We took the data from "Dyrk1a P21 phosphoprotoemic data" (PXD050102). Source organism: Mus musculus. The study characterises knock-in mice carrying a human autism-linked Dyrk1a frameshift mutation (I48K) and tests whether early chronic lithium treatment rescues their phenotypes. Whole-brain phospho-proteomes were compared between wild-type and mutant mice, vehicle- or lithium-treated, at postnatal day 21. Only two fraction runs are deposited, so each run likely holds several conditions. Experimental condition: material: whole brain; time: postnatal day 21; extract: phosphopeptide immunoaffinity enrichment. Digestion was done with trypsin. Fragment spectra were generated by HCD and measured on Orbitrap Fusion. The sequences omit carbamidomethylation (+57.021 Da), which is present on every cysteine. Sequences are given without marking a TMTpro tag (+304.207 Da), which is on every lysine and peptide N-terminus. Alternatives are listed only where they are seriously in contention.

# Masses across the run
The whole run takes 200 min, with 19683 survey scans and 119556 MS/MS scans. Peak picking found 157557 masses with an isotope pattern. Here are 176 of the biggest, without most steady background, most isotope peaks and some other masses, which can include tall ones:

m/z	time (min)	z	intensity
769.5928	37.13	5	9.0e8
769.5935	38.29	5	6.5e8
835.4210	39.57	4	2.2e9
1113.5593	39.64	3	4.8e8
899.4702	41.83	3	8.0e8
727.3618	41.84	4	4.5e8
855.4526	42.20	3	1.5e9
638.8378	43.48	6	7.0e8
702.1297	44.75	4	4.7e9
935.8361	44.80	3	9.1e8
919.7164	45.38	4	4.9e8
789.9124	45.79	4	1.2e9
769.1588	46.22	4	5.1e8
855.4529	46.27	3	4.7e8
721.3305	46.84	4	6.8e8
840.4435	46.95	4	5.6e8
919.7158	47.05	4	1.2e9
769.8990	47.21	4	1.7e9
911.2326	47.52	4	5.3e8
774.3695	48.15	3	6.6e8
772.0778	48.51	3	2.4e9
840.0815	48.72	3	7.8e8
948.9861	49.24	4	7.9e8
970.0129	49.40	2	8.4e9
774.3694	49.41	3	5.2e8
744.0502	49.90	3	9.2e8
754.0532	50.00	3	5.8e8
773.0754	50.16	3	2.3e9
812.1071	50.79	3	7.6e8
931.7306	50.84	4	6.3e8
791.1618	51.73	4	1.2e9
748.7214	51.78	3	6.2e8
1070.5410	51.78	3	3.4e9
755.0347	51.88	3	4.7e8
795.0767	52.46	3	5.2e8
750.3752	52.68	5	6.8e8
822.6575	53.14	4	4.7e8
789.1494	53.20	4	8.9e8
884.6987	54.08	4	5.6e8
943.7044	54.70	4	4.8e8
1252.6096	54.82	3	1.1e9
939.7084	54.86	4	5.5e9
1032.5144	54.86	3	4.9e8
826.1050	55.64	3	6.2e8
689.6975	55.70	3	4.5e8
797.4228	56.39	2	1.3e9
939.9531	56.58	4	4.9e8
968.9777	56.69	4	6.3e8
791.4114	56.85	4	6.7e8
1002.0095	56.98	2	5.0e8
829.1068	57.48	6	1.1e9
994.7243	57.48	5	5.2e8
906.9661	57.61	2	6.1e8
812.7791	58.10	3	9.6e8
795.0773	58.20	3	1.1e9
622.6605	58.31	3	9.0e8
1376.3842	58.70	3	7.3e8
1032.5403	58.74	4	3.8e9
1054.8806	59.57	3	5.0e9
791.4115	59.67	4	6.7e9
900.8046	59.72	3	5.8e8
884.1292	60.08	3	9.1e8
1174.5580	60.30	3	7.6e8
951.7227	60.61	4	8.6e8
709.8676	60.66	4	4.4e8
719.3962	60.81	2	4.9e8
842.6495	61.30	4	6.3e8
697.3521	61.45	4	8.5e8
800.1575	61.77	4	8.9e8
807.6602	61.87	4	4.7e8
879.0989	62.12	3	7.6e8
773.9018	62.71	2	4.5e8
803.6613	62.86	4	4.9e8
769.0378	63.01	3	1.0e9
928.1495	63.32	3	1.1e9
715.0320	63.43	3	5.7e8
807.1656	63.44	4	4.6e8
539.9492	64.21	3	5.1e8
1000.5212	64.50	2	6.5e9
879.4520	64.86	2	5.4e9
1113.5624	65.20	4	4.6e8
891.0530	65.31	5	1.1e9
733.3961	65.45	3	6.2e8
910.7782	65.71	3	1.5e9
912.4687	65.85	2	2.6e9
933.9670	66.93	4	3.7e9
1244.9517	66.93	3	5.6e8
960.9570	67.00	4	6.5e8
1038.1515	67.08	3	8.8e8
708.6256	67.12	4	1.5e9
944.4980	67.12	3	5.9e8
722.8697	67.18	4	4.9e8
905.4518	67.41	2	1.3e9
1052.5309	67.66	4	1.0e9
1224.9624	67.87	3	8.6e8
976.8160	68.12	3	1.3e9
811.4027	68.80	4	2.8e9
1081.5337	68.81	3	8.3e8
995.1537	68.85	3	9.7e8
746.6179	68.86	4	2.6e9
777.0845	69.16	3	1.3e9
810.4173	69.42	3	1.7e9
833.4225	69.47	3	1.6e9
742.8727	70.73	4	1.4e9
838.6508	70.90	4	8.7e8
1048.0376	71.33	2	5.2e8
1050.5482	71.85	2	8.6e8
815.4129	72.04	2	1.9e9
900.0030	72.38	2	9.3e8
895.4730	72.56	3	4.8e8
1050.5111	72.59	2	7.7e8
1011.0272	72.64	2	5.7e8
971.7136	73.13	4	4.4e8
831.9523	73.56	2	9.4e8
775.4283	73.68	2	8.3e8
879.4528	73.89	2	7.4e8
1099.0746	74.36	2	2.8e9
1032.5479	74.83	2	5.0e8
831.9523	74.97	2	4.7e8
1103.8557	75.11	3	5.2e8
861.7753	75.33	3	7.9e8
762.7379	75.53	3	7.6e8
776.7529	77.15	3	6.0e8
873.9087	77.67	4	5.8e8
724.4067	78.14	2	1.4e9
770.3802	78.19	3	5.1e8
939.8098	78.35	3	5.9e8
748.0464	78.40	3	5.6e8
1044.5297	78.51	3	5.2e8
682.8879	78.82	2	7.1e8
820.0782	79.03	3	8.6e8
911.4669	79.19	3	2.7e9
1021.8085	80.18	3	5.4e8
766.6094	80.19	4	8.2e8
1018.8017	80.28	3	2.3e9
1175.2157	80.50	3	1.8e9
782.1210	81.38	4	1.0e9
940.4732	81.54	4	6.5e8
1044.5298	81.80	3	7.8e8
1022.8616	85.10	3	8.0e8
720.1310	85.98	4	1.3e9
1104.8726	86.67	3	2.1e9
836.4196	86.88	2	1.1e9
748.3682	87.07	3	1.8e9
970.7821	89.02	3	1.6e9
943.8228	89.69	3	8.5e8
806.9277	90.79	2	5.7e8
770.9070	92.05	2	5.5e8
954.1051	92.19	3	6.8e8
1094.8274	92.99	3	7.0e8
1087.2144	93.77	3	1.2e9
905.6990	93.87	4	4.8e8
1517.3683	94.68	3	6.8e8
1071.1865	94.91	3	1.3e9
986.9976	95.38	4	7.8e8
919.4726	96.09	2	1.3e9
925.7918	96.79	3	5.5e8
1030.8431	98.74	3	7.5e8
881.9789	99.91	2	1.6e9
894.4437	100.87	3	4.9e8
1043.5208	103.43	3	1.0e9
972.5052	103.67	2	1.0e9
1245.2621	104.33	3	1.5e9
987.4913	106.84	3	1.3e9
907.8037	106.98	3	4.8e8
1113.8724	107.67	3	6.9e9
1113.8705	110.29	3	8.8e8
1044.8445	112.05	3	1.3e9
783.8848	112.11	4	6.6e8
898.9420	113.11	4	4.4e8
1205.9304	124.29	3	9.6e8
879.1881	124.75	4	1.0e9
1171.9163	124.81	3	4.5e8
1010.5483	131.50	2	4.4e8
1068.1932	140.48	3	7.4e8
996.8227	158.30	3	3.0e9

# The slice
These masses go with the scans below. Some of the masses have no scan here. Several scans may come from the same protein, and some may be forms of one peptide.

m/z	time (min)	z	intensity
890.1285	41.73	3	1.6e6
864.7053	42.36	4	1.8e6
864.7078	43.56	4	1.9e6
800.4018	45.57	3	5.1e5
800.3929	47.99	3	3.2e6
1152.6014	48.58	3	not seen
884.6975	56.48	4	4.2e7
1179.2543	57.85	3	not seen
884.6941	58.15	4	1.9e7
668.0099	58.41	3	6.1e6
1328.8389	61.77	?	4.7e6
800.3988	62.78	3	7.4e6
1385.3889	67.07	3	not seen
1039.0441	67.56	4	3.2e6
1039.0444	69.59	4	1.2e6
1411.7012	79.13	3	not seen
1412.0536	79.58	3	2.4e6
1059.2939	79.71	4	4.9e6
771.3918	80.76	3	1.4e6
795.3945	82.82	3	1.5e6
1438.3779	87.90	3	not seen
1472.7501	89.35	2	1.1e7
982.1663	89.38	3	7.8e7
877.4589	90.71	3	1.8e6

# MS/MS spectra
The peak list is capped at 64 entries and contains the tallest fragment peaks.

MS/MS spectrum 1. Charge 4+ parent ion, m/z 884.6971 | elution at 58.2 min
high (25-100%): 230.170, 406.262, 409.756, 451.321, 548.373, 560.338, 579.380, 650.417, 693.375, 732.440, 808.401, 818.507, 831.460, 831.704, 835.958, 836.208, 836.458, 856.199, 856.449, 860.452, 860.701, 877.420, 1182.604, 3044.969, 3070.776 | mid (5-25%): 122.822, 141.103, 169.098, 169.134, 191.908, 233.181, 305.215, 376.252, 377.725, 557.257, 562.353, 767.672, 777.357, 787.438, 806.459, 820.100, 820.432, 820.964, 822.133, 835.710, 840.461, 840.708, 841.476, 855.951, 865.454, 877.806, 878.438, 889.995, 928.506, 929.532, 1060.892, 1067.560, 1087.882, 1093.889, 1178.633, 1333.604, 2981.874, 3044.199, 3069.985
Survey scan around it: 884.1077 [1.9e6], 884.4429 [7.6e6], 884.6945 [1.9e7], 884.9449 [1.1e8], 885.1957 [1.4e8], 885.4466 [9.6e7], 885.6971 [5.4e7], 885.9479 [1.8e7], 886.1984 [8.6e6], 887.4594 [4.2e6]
Peptide candidates:
1. ATTDNS[+79.9663]PS[+79.9663]SKAEDGPAKEEPK (outside chance, 35%)
2. ATTDNS[+79.9663]PSS[+79.9663]KAEDGPAKEEPK (outside chance, 25%)
3. ATTDNSPS[+79.9663]S[+79.9663]KAEDGPAKEEPK (outside chance, 20%)
Source protein: Neuromodulin (Gap43, P06837)
Matched peaks for the first candidate: 305.215 cleaved tag | 376.252 b1 | 451.321 y1 | 548.373 y2 | 560.338 b3-H2O | 693.375 b4 | 732.440 y8(2+) | 806.459 y4 | 889.995 y11(2+)

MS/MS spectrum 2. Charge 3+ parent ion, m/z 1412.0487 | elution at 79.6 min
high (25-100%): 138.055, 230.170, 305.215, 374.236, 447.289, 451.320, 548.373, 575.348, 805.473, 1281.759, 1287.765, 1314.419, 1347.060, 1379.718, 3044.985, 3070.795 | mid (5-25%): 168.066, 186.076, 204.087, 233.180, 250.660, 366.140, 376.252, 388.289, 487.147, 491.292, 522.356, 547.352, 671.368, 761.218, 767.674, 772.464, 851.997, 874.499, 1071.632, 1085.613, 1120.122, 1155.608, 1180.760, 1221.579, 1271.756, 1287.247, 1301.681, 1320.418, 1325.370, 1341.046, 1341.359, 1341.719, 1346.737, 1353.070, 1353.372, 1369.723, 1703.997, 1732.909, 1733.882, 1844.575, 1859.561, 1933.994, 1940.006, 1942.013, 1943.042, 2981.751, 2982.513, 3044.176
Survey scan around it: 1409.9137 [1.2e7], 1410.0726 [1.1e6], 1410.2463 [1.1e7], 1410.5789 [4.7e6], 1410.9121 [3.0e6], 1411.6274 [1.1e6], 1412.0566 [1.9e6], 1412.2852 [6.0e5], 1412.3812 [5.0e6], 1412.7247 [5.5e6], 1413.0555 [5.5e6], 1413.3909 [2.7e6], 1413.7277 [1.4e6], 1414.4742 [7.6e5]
Peptide candidates:
1. AAQPPT[+79.9663]ETAES[+79.9663]SQAEEEKDAVDEAKPK isolated at M+1 (outside chance, 30%)
2. AAQPPT[+79.9663]ETAESS[+79.9663]QAEEEKDAVDEAKPK isolated at M+1 (outside chance, 25%)
3. AAQPPT[+79.9663]ET[+79.9663]AESSQAEEEKDAVDEAKPK isolated at M+1 (outside chance, 20%)
4. AAQPPTET[+79.9663]AES[+79.9663]SQAEEEKDAVDEAKPK isolated at M+1 (outside chance, 5%)
Source protein: Neuromodulin (Gap43, P06837), if the peptide is right
Matched peaks for the first candidate: 305.215 cleaved tag | 376.252 b1 | 447.289 b2 | 451.320 y1 | 547.352 a3 | 548.373 y2 | 575.348 b3 | 1071.632 y11(2+) | 1180.760 y5 | 2982.513 y18

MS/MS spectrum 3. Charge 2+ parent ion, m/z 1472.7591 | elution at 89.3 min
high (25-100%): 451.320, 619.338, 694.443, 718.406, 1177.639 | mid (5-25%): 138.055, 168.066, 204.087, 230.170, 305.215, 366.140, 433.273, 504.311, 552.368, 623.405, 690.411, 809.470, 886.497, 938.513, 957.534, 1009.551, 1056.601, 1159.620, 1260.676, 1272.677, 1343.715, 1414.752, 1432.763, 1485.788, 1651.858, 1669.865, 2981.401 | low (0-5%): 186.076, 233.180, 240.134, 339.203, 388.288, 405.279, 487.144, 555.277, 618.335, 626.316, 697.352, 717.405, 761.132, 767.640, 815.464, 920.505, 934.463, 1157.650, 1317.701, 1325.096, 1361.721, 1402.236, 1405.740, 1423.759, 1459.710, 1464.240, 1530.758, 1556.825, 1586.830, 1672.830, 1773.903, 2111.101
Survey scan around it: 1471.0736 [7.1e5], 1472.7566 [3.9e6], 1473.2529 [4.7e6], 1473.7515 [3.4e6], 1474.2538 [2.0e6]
Peptide candidates:
1. QADVPAAVTDAAATT[+79.9663]PAAEDAATK (probable, 90%)
Source protein: Neuromodulin (Gap43, P06837)
Matched peaks: 240.134 internal PAA | 305.215 cleaved tag | 339.203 internal VPAA | 405.279 a1 | 433.273 b1 | 451.320 y1 | 504.311 b2 | 552.368 y2 | 555.277 internal PAAVTD | 619.338 b3 | 623.405 y3 | 690.411 a4 | 694.443 y4 | 718.406 b4 | 809.470 y5 | 815.464 b5 | 886.497 b6 | 920.505 y6-H2O | 938.513 y6 | 957.534 b7 | 1009.551 y7 | 1056.601 b8 | 1157.650 b9 | 1159.620 y9-H2O | 1177.639 y9 | 1260.676 y10-H3PO4 | 1272.677 b10 | 1343.715 b11 | 1361.721 y11-H3PO4 | 1414.752 b12 | 1423.759 precursor-H3PO4(2+) | 1432.763 y12-H3PO4 | 1459.710 y11 | 1464.240 precursor-NH3(2+) | 1485.788 b13 | 1586.830 b14 | 1669.865 b15-H3PO4

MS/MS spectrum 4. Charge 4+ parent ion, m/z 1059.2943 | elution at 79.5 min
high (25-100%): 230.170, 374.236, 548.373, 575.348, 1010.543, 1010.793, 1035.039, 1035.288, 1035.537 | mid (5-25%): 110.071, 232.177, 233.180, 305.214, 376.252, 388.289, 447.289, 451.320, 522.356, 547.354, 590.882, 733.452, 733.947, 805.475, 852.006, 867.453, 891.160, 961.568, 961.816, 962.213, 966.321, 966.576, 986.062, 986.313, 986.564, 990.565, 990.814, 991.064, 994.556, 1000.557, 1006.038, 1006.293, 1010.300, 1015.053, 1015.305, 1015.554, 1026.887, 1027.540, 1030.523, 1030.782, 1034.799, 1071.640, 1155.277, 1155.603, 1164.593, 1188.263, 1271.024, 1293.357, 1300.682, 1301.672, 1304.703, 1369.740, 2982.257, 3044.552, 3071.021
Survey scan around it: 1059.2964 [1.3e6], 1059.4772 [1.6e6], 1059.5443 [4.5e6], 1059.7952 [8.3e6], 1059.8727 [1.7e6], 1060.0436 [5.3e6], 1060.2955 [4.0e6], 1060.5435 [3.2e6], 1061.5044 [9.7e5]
Peptide candidates:
1. AAQPPTETAES[+79.9663]S[+79.9663]QAEEEKDAVDEAKPK isolated at M+1 (outside chance, 25%)
2. AAQPPT[+79.9663]ETAES[+79.9663]SQAEEEKDAVDEAKPK isolated at M+1 (outside chance, 15%)
3. AAQPPT[+79.9663]ETAESS[+79.9663]QAEEEKDAVDEAKPK isolated at M+1 (outside chance, 15%)
4. AAQPPT[+79.9663]ET[+79.9663]AESSQAEEEKDAVDEAKPK isolated at M+1 (outside chance, 15%)
Source protein: Neuromodulin (Gap43, P06837), if the peptide is right
Matched peaks for the first candidate: 305.214 cleaved tag | 376.252 b1 | 447.289 b2 | 451.320 y1 | 547.354 a3 | 548.373 y2 | 575.348 b3 | 590.882 y5(2+) | 733.452 y8(2+) | 1071.640 y11(2+) | 1300.682 b10

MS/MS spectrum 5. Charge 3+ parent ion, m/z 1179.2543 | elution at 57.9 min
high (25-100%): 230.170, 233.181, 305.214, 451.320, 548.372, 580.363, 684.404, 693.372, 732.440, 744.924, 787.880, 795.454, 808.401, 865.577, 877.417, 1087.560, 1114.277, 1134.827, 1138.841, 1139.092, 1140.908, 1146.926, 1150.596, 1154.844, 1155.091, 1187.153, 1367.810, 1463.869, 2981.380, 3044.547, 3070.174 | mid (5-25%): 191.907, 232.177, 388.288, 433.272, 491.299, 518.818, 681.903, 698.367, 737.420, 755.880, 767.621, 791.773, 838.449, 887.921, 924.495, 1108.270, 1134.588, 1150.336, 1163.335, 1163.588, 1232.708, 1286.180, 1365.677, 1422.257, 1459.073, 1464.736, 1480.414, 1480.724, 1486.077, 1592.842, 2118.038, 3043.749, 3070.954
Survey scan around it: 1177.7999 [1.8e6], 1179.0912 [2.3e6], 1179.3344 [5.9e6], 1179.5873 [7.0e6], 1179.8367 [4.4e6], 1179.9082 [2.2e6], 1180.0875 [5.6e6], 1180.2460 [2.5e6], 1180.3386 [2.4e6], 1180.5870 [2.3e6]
Peptide candidates:
1. ATTDNS[+79.9663]PSS[+79.9663]KAEDGPAKEEPK (outside chance, 35%)
2. ATTDNS[+79.9663]PS[+79.9663]SKAEDGPAKEEPK (outside chance, 35%)
3. ATTDNSPS[+79.9663]S[+79.9663]KAEDGPAKEEPK (outside chance, 10%)
Source protein: Neuromodulin (Gap43, P06837)
Matched peaks for the first candidate: 305.214 cleaved tag | 451.320 y1 | 548.372 y2 | 693.372 b4 | 732.440 y8(2+) | 1463.869 y8

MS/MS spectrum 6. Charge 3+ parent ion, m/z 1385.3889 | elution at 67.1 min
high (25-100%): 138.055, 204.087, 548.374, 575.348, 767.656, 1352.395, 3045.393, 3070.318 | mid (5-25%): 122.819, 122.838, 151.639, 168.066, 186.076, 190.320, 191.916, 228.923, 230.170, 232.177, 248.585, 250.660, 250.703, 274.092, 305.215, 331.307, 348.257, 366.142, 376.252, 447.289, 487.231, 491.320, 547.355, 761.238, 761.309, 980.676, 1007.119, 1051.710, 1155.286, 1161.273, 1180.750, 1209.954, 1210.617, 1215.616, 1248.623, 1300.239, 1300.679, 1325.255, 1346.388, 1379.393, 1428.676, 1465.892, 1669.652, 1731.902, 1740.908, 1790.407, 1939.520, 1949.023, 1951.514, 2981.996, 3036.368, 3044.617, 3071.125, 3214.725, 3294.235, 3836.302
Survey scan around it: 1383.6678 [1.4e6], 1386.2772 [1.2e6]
Peptide candidates:
1. AAQPPTETAESS[+79.9663]QAEEEKDAVDEAKPK isolated at M+1 (uncertain, 40%)
2. AAQPPTETAES[+79.9663]SQAEEEKDAVDEAKPK isolated at M+1 (outside chance, 25%)
3. AAQPPT[+79.9663]ETAESSQAEEEKDAVDEAKPK isolated at M+1 (outside chance, 20%)
4. AAQPPTET[+79.9663]AESSQAEEEKDAVDEAKPK isolated at M+1 (outside chance, 5%)
Source protein: Neuromodulin (Gap43, P06837)
Matched peaks for the first candidate: 305.215 cleaved tag | 348.257 a1 | 376.252 b1 | 447.289 b2 | 547.355 a3 | 548.374 y2 | 575.348 b3 | 980.676 y3 | 1007.119 y10(2+) | 1051.710 y4 | 1180.750 y5 | 1300.239 y15(2+) | 1300.679 b10 | 1352.395 precursor-H3PO4(3+) | 1379.393 precursor-NH3(3+) | 1465.892 y8 | 1740.908 y24-H3PO4(2+)

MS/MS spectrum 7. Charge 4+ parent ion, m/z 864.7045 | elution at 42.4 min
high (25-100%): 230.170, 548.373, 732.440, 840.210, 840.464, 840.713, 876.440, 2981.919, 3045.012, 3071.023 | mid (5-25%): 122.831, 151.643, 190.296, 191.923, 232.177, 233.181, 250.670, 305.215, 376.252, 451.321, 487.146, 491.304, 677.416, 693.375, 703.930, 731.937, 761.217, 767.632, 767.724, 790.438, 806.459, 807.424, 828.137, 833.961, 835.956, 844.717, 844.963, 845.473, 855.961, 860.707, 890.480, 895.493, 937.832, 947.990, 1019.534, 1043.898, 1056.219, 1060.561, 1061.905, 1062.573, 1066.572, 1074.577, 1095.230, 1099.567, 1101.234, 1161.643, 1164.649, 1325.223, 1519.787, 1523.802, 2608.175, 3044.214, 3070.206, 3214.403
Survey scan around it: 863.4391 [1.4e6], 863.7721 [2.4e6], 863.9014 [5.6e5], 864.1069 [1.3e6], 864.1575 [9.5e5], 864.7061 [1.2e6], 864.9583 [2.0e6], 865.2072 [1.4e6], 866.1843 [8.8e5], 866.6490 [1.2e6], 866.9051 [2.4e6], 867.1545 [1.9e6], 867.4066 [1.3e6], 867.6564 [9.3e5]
Peptide candidates:
1. ATTDNS[+79.9663]PSSKAEDGPAKEEPK (probable, 95%)
Source protein: Neuromodulin (Gap43, P06837)
Matched peaks: 305.215 cleaved tag | 376.252 b1 | 451.321 y1 | 548.373 y2 | 677.416 y3 | 693.375 b4 | 703.930 y7(2+) | 732.440 y8(2+) | 790.438 b10-H3PO4(2+) | 806.459 y4 | 807.424 b5 | 828.137 y15(3+) | 840.210 precursor-H3PO4(4+) | 840.464 precursor-H3PO4(4+) M+1 | 840.713 precursor-H3PO4(4+) M+2 | 845.473 y10-H2O(2+) | 876.440 b6-H3PO4 | 890.480 b12-H3PO4(2+) | 947.990 b13-H3PO4(2+)

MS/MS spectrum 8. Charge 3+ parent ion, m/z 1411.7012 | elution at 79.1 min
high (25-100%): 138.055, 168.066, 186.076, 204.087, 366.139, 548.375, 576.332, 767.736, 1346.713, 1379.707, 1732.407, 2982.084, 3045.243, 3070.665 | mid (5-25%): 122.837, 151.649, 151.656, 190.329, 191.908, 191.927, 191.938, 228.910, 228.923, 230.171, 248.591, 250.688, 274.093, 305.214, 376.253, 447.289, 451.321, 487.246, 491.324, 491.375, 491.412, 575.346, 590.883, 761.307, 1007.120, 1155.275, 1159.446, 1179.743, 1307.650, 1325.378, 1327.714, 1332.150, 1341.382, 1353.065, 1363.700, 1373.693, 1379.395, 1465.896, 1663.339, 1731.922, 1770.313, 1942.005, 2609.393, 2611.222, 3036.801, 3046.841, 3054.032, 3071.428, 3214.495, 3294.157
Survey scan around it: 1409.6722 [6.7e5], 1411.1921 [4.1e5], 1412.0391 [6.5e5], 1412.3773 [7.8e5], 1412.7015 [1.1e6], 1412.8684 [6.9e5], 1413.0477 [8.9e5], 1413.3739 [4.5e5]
Peptide candidates:
1. AAQPPT[+79.9663]ETAES[+79.9663]SQAEEEKDAVDEAKPK (outside chance, 30%)
2. AAQPPT[+79.9663]ETAESS[+79.9663]QAEEEKDAVDEAKPK (outside chance, 25%)
3. AAQPPT[+79.9663]ET[+79.9663]AESSQAEEEKDAVDEAKPK (outside chance, 20%)
4. AAQPPTET[+79.9663]AES[+79.9663]SQAEEEKDAVDEAKPK (outside chance, 5%)
Source protein: Neuromodulin (Gap43, P06837), if the peptide is right
Matched peaks for the first candidate: 305.214 cleaved tag | 376.253 b1 | 447.289 b2 | 451.321 y1 | 548.375 y2 | 575.346 b3 | 590.883 y5(2+) | 1007.120 y10(2+) | 1465.896 y8

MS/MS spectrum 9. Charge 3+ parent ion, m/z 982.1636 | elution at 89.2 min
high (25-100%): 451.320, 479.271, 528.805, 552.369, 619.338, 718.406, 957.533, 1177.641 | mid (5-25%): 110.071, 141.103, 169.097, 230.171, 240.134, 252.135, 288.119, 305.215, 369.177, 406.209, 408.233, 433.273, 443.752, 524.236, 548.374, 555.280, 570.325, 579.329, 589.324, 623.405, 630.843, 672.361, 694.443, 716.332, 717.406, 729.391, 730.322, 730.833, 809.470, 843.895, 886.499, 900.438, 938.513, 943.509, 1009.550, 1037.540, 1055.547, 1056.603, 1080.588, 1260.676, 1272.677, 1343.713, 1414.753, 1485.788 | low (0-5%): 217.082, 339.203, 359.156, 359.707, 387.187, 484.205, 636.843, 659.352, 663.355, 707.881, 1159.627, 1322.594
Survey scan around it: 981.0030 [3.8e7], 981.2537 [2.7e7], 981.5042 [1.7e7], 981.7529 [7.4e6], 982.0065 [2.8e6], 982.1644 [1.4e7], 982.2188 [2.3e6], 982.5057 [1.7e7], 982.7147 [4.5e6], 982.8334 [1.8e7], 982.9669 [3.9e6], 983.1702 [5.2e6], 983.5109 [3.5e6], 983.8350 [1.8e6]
The same neutral mass as scan 3, at another charge and at about the same time. The peaks in common include that scan's y1, y2, y3, y4, y5, y6, y7 and y9.
Peptide candidates:
1. QADVPAAVTDAAATT[+79.9663]PAAEDAATK (secure, 98%)
Source protein: Neuromodulin (Gap43, P06837)
Matched peaks: 141.103 internal PA-CO | 169.097 internal PA | 217.082 internal TD | 240.134 internal PAA | 288.119 internal TDA | 305.215 cleaved tag | 339.203 internal VPAA | 359.156 internal TDAA | 369.177 internal PAAE | 387.187 internal AVTD | 433.273 b1 | 451.320 y1 | 484.205 internal PAAED | 552.369 y2 | 555.280 internal PAAVTD | 589.324 y9(2+) | 619.338 b3 | 623.405 y3 | 630.843 y10-H3PO4(2+) | 694.443 y4 | 718.406 b4 | 809.470 y5 | 886.499 b6 | 938.513 y6 | 957.533 b7 | 1009.550 y7 | 1056.603 b8 | 1080.588 y8 | 1159.627 y9-H2O | 1177.641 y9 | 1260.676 y10-H3PO4 | 1272.677 b10 | 1343.713 b11 | 1414.753 b12 | 1485.788 b13

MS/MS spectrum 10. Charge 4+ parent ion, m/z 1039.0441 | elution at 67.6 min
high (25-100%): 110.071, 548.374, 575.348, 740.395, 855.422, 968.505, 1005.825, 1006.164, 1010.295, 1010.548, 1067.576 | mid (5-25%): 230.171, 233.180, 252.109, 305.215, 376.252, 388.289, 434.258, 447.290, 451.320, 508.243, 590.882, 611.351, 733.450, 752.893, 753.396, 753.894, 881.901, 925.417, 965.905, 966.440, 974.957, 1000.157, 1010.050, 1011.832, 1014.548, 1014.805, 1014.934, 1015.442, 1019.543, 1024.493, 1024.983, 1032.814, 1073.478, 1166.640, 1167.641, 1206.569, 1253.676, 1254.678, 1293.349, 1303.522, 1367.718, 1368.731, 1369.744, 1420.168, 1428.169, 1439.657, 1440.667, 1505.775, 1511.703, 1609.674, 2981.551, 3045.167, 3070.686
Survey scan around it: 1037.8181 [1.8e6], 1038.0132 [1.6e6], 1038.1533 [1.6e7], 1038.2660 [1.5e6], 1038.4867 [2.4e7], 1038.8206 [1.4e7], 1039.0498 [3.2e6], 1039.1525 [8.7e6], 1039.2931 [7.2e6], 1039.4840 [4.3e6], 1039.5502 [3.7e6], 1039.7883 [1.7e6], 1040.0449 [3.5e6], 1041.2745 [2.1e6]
Peptide candidates:
1. AAQPPT[+79.9663]ETAESSQAEEEKDAVDEAKPK (uncertain, 40%)
2. AAQPPTET[+79.9663]AESSQAEEEKDAVDEAKPK (outside chance, 20%)
3. AAQPPTETAES[+79.9663]SQAEEEKDAVDEAKPK (outside chance, 15%)
4. AAQPPTETAESS[+79.9663]QAEEEKDAVDEAKPK (outside chance, 15%)
Source protein: Neuromodulin (Gap43, P06837)
Matched peaks for the first candidate: 305.215 cleaved tag | 376.252 b1 | 447.290 b2 | 451.320 y1 | 548.374 y2 | 575.348 b3 | 590.882 y5(2+) | 733.450 y8(2+) | 1014.548 precursor-H3PO4(4+) | 1014.805 precursor-H3PO4(4+) M+1

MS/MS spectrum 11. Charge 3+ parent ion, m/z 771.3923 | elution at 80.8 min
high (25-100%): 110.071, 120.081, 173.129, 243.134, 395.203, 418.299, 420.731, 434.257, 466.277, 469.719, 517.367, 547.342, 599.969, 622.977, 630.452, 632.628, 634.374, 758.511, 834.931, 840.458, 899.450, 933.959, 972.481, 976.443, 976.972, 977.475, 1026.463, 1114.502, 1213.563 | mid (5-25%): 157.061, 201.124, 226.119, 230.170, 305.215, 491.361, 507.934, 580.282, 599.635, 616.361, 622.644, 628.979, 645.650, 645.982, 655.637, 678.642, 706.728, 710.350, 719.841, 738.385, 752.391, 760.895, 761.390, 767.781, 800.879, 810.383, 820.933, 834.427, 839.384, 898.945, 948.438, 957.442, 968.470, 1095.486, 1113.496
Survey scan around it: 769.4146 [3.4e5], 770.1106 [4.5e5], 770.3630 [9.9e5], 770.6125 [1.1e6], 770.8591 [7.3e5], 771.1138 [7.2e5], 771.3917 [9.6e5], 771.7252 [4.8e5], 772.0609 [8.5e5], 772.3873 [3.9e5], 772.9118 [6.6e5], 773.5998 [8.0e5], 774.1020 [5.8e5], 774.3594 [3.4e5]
Peptide candidates:
1. LVLQPQSS[+79.9663]VHETVDGYR (uncertain, 60%)
2. LVLQPQS[+79.9663]SVHETVDGYR (outside chance, 35%)
Source protein: Exocyst complex component 6 (Exoc6, Q8R313)
Matched peaks for the first candidate: 110.071 immonium H | 305.215 cleaved tag | 395.203 y3 | 418.299 b1 | 517.367 b2 | 630.452 b3 | 710.350 y6 | 758.511 b4 | 839.384 y7 | 898.945 y16-H3PO4(2+) | 976.443 y8

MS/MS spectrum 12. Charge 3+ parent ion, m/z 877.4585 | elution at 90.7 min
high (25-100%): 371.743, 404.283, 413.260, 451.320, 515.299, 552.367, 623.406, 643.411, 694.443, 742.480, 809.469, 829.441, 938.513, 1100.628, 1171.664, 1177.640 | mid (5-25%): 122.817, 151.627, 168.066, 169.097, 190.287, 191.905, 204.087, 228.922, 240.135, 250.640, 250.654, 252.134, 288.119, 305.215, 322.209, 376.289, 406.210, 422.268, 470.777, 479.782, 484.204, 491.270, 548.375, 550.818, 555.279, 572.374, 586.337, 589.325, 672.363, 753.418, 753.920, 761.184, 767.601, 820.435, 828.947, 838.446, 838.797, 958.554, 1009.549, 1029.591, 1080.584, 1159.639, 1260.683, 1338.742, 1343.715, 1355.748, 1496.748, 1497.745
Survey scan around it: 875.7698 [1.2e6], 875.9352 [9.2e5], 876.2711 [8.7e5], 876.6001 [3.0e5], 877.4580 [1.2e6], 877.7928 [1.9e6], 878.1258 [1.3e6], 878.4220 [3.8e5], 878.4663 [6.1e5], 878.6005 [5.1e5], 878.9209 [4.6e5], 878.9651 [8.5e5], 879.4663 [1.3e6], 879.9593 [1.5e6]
Against scan 9, the neutral mass is about 314.12 Da lighter. The peaks in common include that scan's y3, y4, y5, y6, y7, y8, y9 and y9(2+). Moved by the same mass: that scan's b4 to 404.283 (b1 here), b6 to 572.374 (b3 here), b7 to 643.411 (b4 here), b8 to 742.480 (b5 here), b10 to 958.554 (b7 here).
Peptide candidates:
1. VPAAVTDAAATT[+79.9663]PAAEDAATK (probable, 90%)
2. VPAAVTDAAAT[+79.9663]TPAAEDAATK (outside chance, 10%)
Source protein: Neuromodulin (Gap43, P06837)
Matched peaks for the first candidate: 169.097 internal PA | 240.135 internal PAA | 288.119 internal TDA | 305.215 cleaved tag | 376.289 a1 | 404.283 b1 | 451.320 y1 | 484.204 internal PAAED | 552.367 y2 | 555.279 internal PAAVTD | 572.374 b3 | 589.325 y9(2+) | 623.406 y3 | 643.411 b4 | 694.443 y4 | 742.480 b5 | 809.469 y5 | 938.513 y6 | 958.554 b7 | 1009.549 y7 | 1029.591 b8 | 1080.584 y8 | 1100.628 b9 | 1159.639 y9-H2O | 1171.664 b10 | 1177.640 y9 | 1260.683 y10-H3PO4 | 1355.748 b12-H3PO4

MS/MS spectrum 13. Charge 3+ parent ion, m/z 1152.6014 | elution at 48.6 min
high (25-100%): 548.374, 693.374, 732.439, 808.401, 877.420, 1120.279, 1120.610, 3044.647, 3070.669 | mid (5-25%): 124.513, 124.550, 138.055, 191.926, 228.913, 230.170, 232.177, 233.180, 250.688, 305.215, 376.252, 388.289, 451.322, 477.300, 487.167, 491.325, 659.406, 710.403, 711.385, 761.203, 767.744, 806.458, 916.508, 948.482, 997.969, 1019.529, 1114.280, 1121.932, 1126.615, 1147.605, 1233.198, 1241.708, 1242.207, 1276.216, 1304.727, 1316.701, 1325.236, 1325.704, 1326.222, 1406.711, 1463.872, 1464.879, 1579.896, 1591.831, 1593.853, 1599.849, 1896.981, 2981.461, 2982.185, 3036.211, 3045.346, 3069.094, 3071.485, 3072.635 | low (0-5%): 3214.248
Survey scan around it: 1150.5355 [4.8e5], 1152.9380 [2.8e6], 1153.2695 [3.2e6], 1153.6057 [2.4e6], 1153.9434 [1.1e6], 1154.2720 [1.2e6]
The same neutral mass as scan 7, at another charge, but 6 min later. Shared peaks include scan 7's b1, b4, y1, y2, y4 and y8(2+).
Peptide candidates:
1. ATTDNS[+79.9663]PSSKAEDGPAKEEPK (favoured, 65%)
2. ATTDNSPS[+79.9663]SKAEDGPAKEEPK (outside chance, 15%)
3. ATTDNSPSS[+79.9663]KAEDGPAKEEPK (outside chance, 10%)
Source protein: Neuromodulin (Gap43, P06837)
Matched peaks for the first candidate: 305.215 cleaved tag | 376.252 b1 | 451.322 y1 | 477.300 b2 | 548.374 y2 | 659.406 y3-H2O | 693.374 b4 | 732.439 y8(2+) | 806.458 y4 | 1233.198 y15-NH3(2+) | 1241.708 y15(2+) | 1242.207 y15(2+) M+1 | 1276.216 y16-H3PO4(2+) | 1463.872 y8 | 1464.879 y8 M+1

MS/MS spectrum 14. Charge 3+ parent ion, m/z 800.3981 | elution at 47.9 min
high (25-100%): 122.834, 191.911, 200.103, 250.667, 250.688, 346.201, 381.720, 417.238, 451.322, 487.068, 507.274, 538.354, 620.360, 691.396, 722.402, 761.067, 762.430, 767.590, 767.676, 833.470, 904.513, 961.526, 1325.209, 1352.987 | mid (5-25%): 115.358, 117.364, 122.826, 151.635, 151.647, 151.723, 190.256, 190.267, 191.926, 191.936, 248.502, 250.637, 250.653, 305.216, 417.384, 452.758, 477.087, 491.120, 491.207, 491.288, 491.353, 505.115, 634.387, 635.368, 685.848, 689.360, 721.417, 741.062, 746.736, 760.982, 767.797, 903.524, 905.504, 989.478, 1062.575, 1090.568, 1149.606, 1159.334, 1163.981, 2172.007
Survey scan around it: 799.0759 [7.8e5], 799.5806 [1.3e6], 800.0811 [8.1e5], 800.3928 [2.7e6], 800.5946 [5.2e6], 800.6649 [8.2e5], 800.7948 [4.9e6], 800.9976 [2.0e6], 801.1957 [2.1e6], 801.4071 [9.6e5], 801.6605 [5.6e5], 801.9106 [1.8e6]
Peptide candidates:
1. SDIAAAQQSGM[+15.9949]SLS[+79.9663]NSK (uncertain, 60%)
2. SDIAAAQQS[+79.9663]GM[+15.9949]SLSNSK (outside chance, 20%)
3. SDIAAAQQSGM[+15.9949]S[+79.9663]LSNSK (outside chance, 15%)
Source protein: Septin 8 (Septin8, B1AQZ0)
Matched peaks for the first candidate: 305.216 cleaved tag | 451.322 y1 | 507.274 b2 | 538.354 y2 | 620.360 b3 | 634.387 y3-H2O | 635.368 y3-NH3 | 691.396 b4 | 721.417 y4-H3PO4 | 762.430 b5 | 833.470 b6 | 961.526 b7

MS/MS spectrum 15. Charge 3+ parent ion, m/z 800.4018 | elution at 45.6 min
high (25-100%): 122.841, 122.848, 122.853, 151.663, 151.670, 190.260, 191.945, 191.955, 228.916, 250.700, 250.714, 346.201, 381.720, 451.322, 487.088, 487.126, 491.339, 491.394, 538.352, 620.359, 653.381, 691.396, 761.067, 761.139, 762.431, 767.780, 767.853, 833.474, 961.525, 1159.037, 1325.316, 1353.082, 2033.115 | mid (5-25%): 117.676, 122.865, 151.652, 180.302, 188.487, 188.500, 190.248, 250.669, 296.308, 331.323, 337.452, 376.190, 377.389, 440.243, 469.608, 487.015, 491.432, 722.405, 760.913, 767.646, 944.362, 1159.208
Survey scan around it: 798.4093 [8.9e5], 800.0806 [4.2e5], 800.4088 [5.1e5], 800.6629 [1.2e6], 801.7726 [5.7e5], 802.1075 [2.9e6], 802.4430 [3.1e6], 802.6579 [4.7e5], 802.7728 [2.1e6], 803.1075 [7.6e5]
Peptide candidates:
1. SDIAAAQQSGM[+15.9949]SLS[+79.9663]NSK (uncertain, 40%)
2. SDIAAAQQSGM[+15.9949]S[+79.9663]LSNSK (outside chance, 25%)
3. SDIAAAQQS[+79.9663]GM[+15.9949]SLSNSK (outside chance, 20%)
Source protein: Septin 8 (Septin8, B1AQZ0)
Matched peaks for the first candidate: 451.322 y1 | 538.352 y2 | 620.359 b3 | 691.396 b4 | 762.431 b5 | 833.474 b6 | 961.525 b7

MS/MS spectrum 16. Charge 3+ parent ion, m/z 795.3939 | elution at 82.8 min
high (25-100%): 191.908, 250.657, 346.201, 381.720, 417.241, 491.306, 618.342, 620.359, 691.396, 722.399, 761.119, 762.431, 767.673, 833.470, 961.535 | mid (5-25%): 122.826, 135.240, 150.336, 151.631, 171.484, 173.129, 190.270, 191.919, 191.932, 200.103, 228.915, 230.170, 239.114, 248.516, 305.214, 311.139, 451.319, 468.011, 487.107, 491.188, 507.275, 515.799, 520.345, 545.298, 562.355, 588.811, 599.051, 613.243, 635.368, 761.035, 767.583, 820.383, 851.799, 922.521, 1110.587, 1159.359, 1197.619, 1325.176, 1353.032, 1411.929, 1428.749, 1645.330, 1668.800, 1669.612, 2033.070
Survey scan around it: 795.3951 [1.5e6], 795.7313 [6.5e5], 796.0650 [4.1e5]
Peptide candidates:
1. SDIAAAQQSGMS[+79.9663]LSN[+0.9840]SK (probable, 90%)
Source protein: Septin 8 (Septin8, B1AQZ0)
Matched peaks: 305.214 cleaved tag | 451.319 y1 | 507.275 b2 | 520.345 y2-H2O | 620.359 b3 | 635.368 y3-H2O | 691.396 b4 | 722.399 y4-H2O | 762.431 b5 | 833.470 b6 | 922.521 y6-H3PO4 | 961.535 b7 | 1110.587 y8-H3PO4 | 1197.619 y9-H3PO4

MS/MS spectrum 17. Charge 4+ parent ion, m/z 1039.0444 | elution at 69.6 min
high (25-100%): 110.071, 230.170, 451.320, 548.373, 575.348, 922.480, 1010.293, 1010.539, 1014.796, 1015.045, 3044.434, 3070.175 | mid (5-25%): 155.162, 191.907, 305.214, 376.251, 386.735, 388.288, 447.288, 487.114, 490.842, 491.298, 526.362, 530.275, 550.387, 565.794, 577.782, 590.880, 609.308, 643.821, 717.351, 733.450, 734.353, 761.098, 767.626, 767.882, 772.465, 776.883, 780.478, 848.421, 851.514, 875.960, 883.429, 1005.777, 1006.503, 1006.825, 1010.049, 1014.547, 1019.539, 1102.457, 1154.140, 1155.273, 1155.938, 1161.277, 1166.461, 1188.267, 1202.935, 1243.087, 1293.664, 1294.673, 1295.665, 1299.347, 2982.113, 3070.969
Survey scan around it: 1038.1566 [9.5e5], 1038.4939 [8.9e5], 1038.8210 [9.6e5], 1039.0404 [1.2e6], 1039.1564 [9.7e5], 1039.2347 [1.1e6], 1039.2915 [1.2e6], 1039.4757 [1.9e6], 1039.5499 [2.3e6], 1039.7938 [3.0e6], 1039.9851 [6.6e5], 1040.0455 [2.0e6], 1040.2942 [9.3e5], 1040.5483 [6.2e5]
Peptide candidates:
1. AAQPPT[+79.9663]ETAESSQAEEEKDAVDEAKPK (uncertain, 45%)
2. AAQPPTET[+79.9663]AESSQAEEEKDAVDEAKPK (outside chance, 20%)
3. AAQPPTETAES[+79.9663]SQAEEEKDAVDEAKPK (outside chance, 15%)
4. AAQPPTETAESS[+79.9663]QAEEEKDAVDEAKPK (outside chance, 10%)
Source protein: Neuromodulin (Gap43, P06837)
Matched peaks for the first candidate: 305.214 cleaved tag | 376.251 b1 | 447.288 b2 | 451.320 y1 | 490.842 y3(2+) | 526.362 y4(2+) | 548.373 y2 | 575.348 b3 | 590.880 y5(2+) | 733.450 y8(2+) | 1014.547 precursor-H3PO4(4+) | 1014.796 precursor-H3PO4(4+) M+1 | 1015.045 precursor-H3PO4(4+) M+2

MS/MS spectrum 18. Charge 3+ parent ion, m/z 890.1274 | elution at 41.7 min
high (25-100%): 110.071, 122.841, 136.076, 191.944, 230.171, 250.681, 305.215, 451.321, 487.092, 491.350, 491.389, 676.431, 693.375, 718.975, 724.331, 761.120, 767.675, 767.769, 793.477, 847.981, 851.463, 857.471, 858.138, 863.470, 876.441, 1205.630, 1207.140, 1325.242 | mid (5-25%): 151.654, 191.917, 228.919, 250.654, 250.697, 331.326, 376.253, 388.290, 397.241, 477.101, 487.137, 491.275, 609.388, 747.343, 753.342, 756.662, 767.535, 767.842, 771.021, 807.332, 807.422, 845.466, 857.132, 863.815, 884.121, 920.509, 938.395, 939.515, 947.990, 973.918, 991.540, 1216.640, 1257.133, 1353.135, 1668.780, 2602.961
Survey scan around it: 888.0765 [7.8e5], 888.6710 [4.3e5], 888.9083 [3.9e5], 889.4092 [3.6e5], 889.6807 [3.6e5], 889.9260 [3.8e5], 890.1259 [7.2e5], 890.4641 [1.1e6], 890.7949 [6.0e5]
Compared with scan 7, this peptide measures about 787.43 Da lighter. Recurring here: that scan's b1, b4, b5 and y1.
Peptide candidates:
1. ATTDNS[+79.9663]PSSKAEDGPAK (secure, 99%)
Source protein: Neuromodulin (Gap43, P06837)
Matched peaks: 305.215 cleaved tag | 376.253 b1 | 451.321 y1 | 676.431 y4 | 693.375 b4 | 807.422 b5 | 847.981 y11(2+) | 857.471 precursor-H3PO4(3+) | 876.441 b6-H3PO4 | 884.121 precursor-H2O(3+) | 920.509 y6 | 939.515 y13-H3PO4(2+) | 947.990 b13-H3PO4(2+) | 991.540 y7

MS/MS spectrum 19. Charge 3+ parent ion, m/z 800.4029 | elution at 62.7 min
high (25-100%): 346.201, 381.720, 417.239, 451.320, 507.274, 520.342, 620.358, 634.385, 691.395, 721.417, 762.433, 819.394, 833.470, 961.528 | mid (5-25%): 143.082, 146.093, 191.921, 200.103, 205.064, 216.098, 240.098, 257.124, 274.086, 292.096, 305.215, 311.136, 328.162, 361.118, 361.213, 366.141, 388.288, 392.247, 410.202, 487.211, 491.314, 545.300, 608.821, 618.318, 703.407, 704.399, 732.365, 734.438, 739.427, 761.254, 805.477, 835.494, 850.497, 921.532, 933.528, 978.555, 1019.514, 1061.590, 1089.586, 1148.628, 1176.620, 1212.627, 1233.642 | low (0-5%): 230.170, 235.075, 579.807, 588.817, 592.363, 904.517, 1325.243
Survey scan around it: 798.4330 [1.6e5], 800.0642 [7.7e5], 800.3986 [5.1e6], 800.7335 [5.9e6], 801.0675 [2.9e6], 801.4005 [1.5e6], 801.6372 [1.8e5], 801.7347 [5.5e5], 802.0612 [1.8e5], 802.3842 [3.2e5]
Compared with scan 16, this peptide measures about 15.03 Da heavier. The peaks in common include that scan's b2, b3, b4, b5, b6, b7 and y1.
Peptide candidates:
1. SDIAAAQQSGM[+15.9949]SLSNS[+79.9663]K (secure, 99%)
Source protein: Septin 8 (Septin8, B1AQZ0)
Matched peaks: 143.082 internal AA | 200.103 internal AQ | 205.064 internal GM[+15.9949] | 216.098 internal QS | 235.075 internal M[+15.9949]S | 257.124 internal QQ | 274.086 internal SGM[+15.9949]-H2O | 292.096 internal SGM[+15.9949] | 305.215 cleaved tag | 328.162 internal AQQ | 361.213 y4-H3PO4(2+) | 392.247 b1 | 410.202 y4(2+) | 451.320 y1 | 507.274 b2 | 520.342 y2-H3PO4 | 592.363 a3 | 618.318 y2 | 620.358 b3 | 634.385 y3-H3PO4 | 691.395 b4 | 721.417 y4-H3PO4 | 732.365 y3 | 734.438 a5 | 762.433 b5 | 805.477 a6 | 819.394 y4 | 833.470 b6 | 921.532 y6-H3PO4 | 933.528 a7 | 961.528 b7 | 1019.514 y6 | 1061.590 a8 | 1089.586 b8 | 1148.628 a9 | 1176.620 b9 | 1212.627 y9-H3PO4 | 1233.642 b10

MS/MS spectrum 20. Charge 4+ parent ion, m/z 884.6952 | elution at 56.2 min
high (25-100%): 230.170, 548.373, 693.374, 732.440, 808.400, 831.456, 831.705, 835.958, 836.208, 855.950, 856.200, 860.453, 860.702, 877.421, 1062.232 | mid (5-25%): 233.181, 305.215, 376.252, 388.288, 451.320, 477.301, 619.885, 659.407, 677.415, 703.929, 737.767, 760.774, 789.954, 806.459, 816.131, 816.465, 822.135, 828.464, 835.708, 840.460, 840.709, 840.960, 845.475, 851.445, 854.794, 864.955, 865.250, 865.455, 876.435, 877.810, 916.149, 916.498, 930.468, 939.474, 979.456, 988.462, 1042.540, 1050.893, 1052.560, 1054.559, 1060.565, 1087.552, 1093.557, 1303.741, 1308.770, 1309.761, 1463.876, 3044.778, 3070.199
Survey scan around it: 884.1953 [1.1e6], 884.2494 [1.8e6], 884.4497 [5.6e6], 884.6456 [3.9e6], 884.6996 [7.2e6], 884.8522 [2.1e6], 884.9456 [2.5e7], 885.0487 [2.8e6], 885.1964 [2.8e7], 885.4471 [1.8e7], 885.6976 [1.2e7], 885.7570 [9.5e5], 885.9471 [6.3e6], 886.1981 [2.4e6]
Peptide candidates:
1. ATTDNS[+79.9663]PS[+79.9663]SKAEDGPAKEEPK (uncertain, 40%)
2. ATTDNS[+79.9663]PSS[+79.9663]KAEDGPAKEEPK (outside chance, 35%)
3. ATTDNSPS[+79.9663]S[+79.9663]KAEDGPAKEEPK (outside chance, 20%)
Source protein: Neuromodulin (Gap43, P06837)
Matched peaks for the first candidate: 305.215 cleaved tag | 376.252 b1 | 451.320 y1 | 477.301 b2 | 548.373 y2 | 619.885 y5(2+) | 659.407 y3-H2O | 677.415 y3 | 693.374 b4 | 703.929 y7(2+) | 732.440 y8(2+) | 737.767 y12(3+) | 789.954 y9(2+) | 806.459 y4 | 845.475 y10-H2O(2+) | 854.794 y15(3+) | 876.435 b6-H3PO4 | 1463.876 y8

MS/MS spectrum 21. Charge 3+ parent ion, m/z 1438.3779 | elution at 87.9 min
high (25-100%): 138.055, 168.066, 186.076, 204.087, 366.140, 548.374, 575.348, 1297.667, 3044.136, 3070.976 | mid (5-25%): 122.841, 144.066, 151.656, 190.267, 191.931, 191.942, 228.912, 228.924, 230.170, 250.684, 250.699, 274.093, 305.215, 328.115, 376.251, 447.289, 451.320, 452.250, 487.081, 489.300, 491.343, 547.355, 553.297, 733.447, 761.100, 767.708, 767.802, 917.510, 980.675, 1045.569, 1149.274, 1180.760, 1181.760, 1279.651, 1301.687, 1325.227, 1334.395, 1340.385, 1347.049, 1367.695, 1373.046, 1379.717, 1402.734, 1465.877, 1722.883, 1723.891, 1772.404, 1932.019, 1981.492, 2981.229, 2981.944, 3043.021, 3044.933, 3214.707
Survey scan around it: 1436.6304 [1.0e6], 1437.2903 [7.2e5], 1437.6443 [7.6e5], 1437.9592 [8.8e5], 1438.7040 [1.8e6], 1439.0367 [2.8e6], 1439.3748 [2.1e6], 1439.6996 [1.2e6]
Peptide candidates:
1. AAQPPT[+79.9663]ETAES[+79.9663]S[+79.9663]QAEEEKDAVDEAKPK (outside chance, 35%)
2. AAQPPT[+79.9663]ET[+79.9663]AES[+79.9663]SQAEEEKDAVDEAKPK (outside chance, 25%)
3. AAQPPT[+79.9663]ET[+79.9663]AESS[+79.9663]QAEEEKDAVDEAKPK (outside chance, 20%)
4. AAQPPTET[+79.9663]AES[+79.9663]S[+79.9663]QAEEEKDAVDEAKPK (outside chance, 5%)
Source protein: Neuromodulin (Gap43, P06837)
Matched peaks for the first candidate: 305.215 cleaved tag | 376.251 b1 | 447.289 b2 | 451.320 y1 | 547.355 a3 | 548.374 y2 | 575.348 b3 | 733.447 y8(2+) | 980.675 y3 | 1180.760 y5 | 1181.760 y5 M+1 | 1465.877 y8

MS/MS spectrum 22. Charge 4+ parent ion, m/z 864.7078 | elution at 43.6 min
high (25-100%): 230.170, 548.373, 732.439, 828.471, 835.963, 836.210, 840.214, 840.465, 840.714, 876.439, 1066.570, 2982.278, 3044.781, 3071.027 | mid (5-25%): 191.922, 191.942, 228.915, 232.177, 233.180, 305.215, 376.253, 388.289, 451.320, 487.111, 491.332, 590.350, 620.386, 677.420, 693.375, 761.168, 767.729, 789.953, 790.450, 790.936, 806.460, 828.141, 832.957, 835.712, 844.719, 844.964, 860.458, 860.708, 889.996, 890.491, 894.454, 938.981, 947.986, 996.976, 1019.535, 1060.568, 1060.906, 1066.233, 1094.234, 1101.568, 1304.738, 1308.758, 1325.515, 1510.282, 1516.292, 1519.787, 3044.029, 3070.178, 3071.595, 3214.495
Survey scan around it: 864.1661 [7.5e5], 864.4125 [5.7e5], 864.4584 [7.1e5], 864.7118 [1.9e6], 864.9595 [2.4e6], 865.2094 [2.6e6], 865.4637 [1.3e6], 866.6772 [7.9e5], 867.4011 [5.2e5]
Peptide candidates:
1. ATTDNSPS[+79.9663]SKAEDGPAKEEPK (uncertain, 45%)
2. ATTDNSPSS[+79.9663]KAEDGPAKEEPK (outside chance, 35%)
3. ATTDNS[+79.9663]PSSKAEDGPAKEEPK (outside chance, 20%)
Source protein: Neuromodulin (Gap43, P06837)
Matched peaks for the first candidate: 305.215 cleaved tag | 376.253 b1 | 451.320 y1 | 548.373 y2 | 677.420 y3 | 693.375 b4 | 732.439 y8(2+) | 789.953 y9(2+) | 790.450 y9(2+) M+1 | 806.460 y4 | 840.214 precursor-H3PO4(4+) | 840.465 precursor-H3PO4(4+) M+1 | 840.714 precursor-H3PO4(4+) M+2 | 860.458 precursor-NH3(4+) | 860.708 precursor-NH3(4+) M+1 | 876.439 b6-H2O | 889.996 y11(2+) | 890.491 y11(2+) M+1 | 894.454 b6 | 947.986 b13-H3PO4(2+) | 996.976 b13(2+)

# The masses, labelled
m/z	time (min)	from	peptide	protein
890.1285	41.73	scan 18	ATTDNS[+79.9663]PSSKAEDGPAK	Gap43
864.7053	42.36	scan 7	ATTDNS[+79.9663]PSSKAEDGPAKEEPK	Gap43
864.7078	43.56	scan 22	ATTDNSPS[+79.9663]SKAEDGPAKEEPK (site uncertain)	Gap43
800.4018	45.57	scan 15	SDIAAAQQSGM[+15.9949]SLS[+79.9663]NSK (site uncertain)	Septin8
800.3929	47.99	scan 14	SDIAAAQQSGM[+15.9949]SLS[+79.9663]NSK (site uncertain)	Septin8
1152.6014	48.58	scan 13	ATTDNS[+79.9663]PSSKAEDGPAKEEPK (site uncertain)	Gap43
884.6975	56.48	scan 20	ATTDNS[+79.9663]PS[+79.9663]SKAEDGPAKEEPK (site uncertain)	Gap43
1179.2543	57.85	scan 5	ATTDNS[+79.9663]PSS[+79.9663]KAEDGPAKEEPK (site uncertain)	Gap43
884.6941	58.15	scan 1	ATTDNS[+79.9663]PS[+79.9663]SKAEDGPAKEEPK (site uncertain)	Gap43
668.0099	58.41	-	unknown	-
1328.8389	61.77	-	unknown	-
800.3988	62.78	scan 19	SDIAAAQQSGM[+15.9949]SLSNS[+79.9663]K	Septin8
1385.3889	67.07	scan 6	AAQPPTETAESS[+79.9663]QAEEEKDAVDEAKPK isolated at M+1 (site uncertain)	Gap43
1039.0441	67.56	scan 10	AAQPPT[+79.9663]ETAESSQAEEEKDAVDEAKPK (site uncertain)	Gap43
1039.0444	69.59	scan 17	AAQPPT[+79.9663]ETAESSQAEEEKDAVDEAKPK (site uncertain)	Gap43
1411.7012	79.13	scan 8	AAQPPT[+79.9663]ETAES[+79.9663]SQAEEEKDAVDEAKPK (only a guess)	Gap43, if the peptide is right
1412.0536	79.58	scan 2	AAQPPT[+79.9663]ETAES[+79.9663]SQAEEEKDAVDEAKPK isolated at M+1 (only a guess)	Gap43, if the peptide is right
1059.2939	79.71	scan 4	AAQPPTETAES[+79.9663]S[+79.9663]QAEEEKDAVDEAKPK isolated at M+1 (only a guess)	Gap43, if the peptide is right
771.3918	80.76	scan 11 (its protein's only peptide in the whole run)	LVLQPQSS[+79.9663]VHETVDGYR (site uncertain)	Exoc6 (rests on one peptide)
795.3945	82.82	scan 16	SDIAAAQQSGMS[+79.9663]LSN[+0.9840]SK	Septin8
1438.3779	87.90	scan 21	AAQPPT[+79.9663]ETAES[+79.9663]S[+79.9663]QAEEEKDAVDEAKPK (site uncertain)	Gap43
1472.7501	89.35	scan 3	QADVPAAVTDAAATT[+79.9663]PAAEDAATK	Gap43
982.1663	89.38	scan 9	QADVPAAVTDAAATT[+79.9663]PAAEDAATK	Gap43
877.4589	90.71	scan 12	VPAAVTDAAATT[+79.9663]PAAEDAATK (site uncertain)	Gap43

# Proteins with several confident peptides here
- Scans 1, 3, 5, 6, 7, 9, 10, 12, 13, 17, 18, 20, 21 and 22: 5 peptides of Neuromodulin (Gap43, P06837). These scans cover residues 137-208 of its 227 residues. Scans 2, 4 and 8 may belong here too.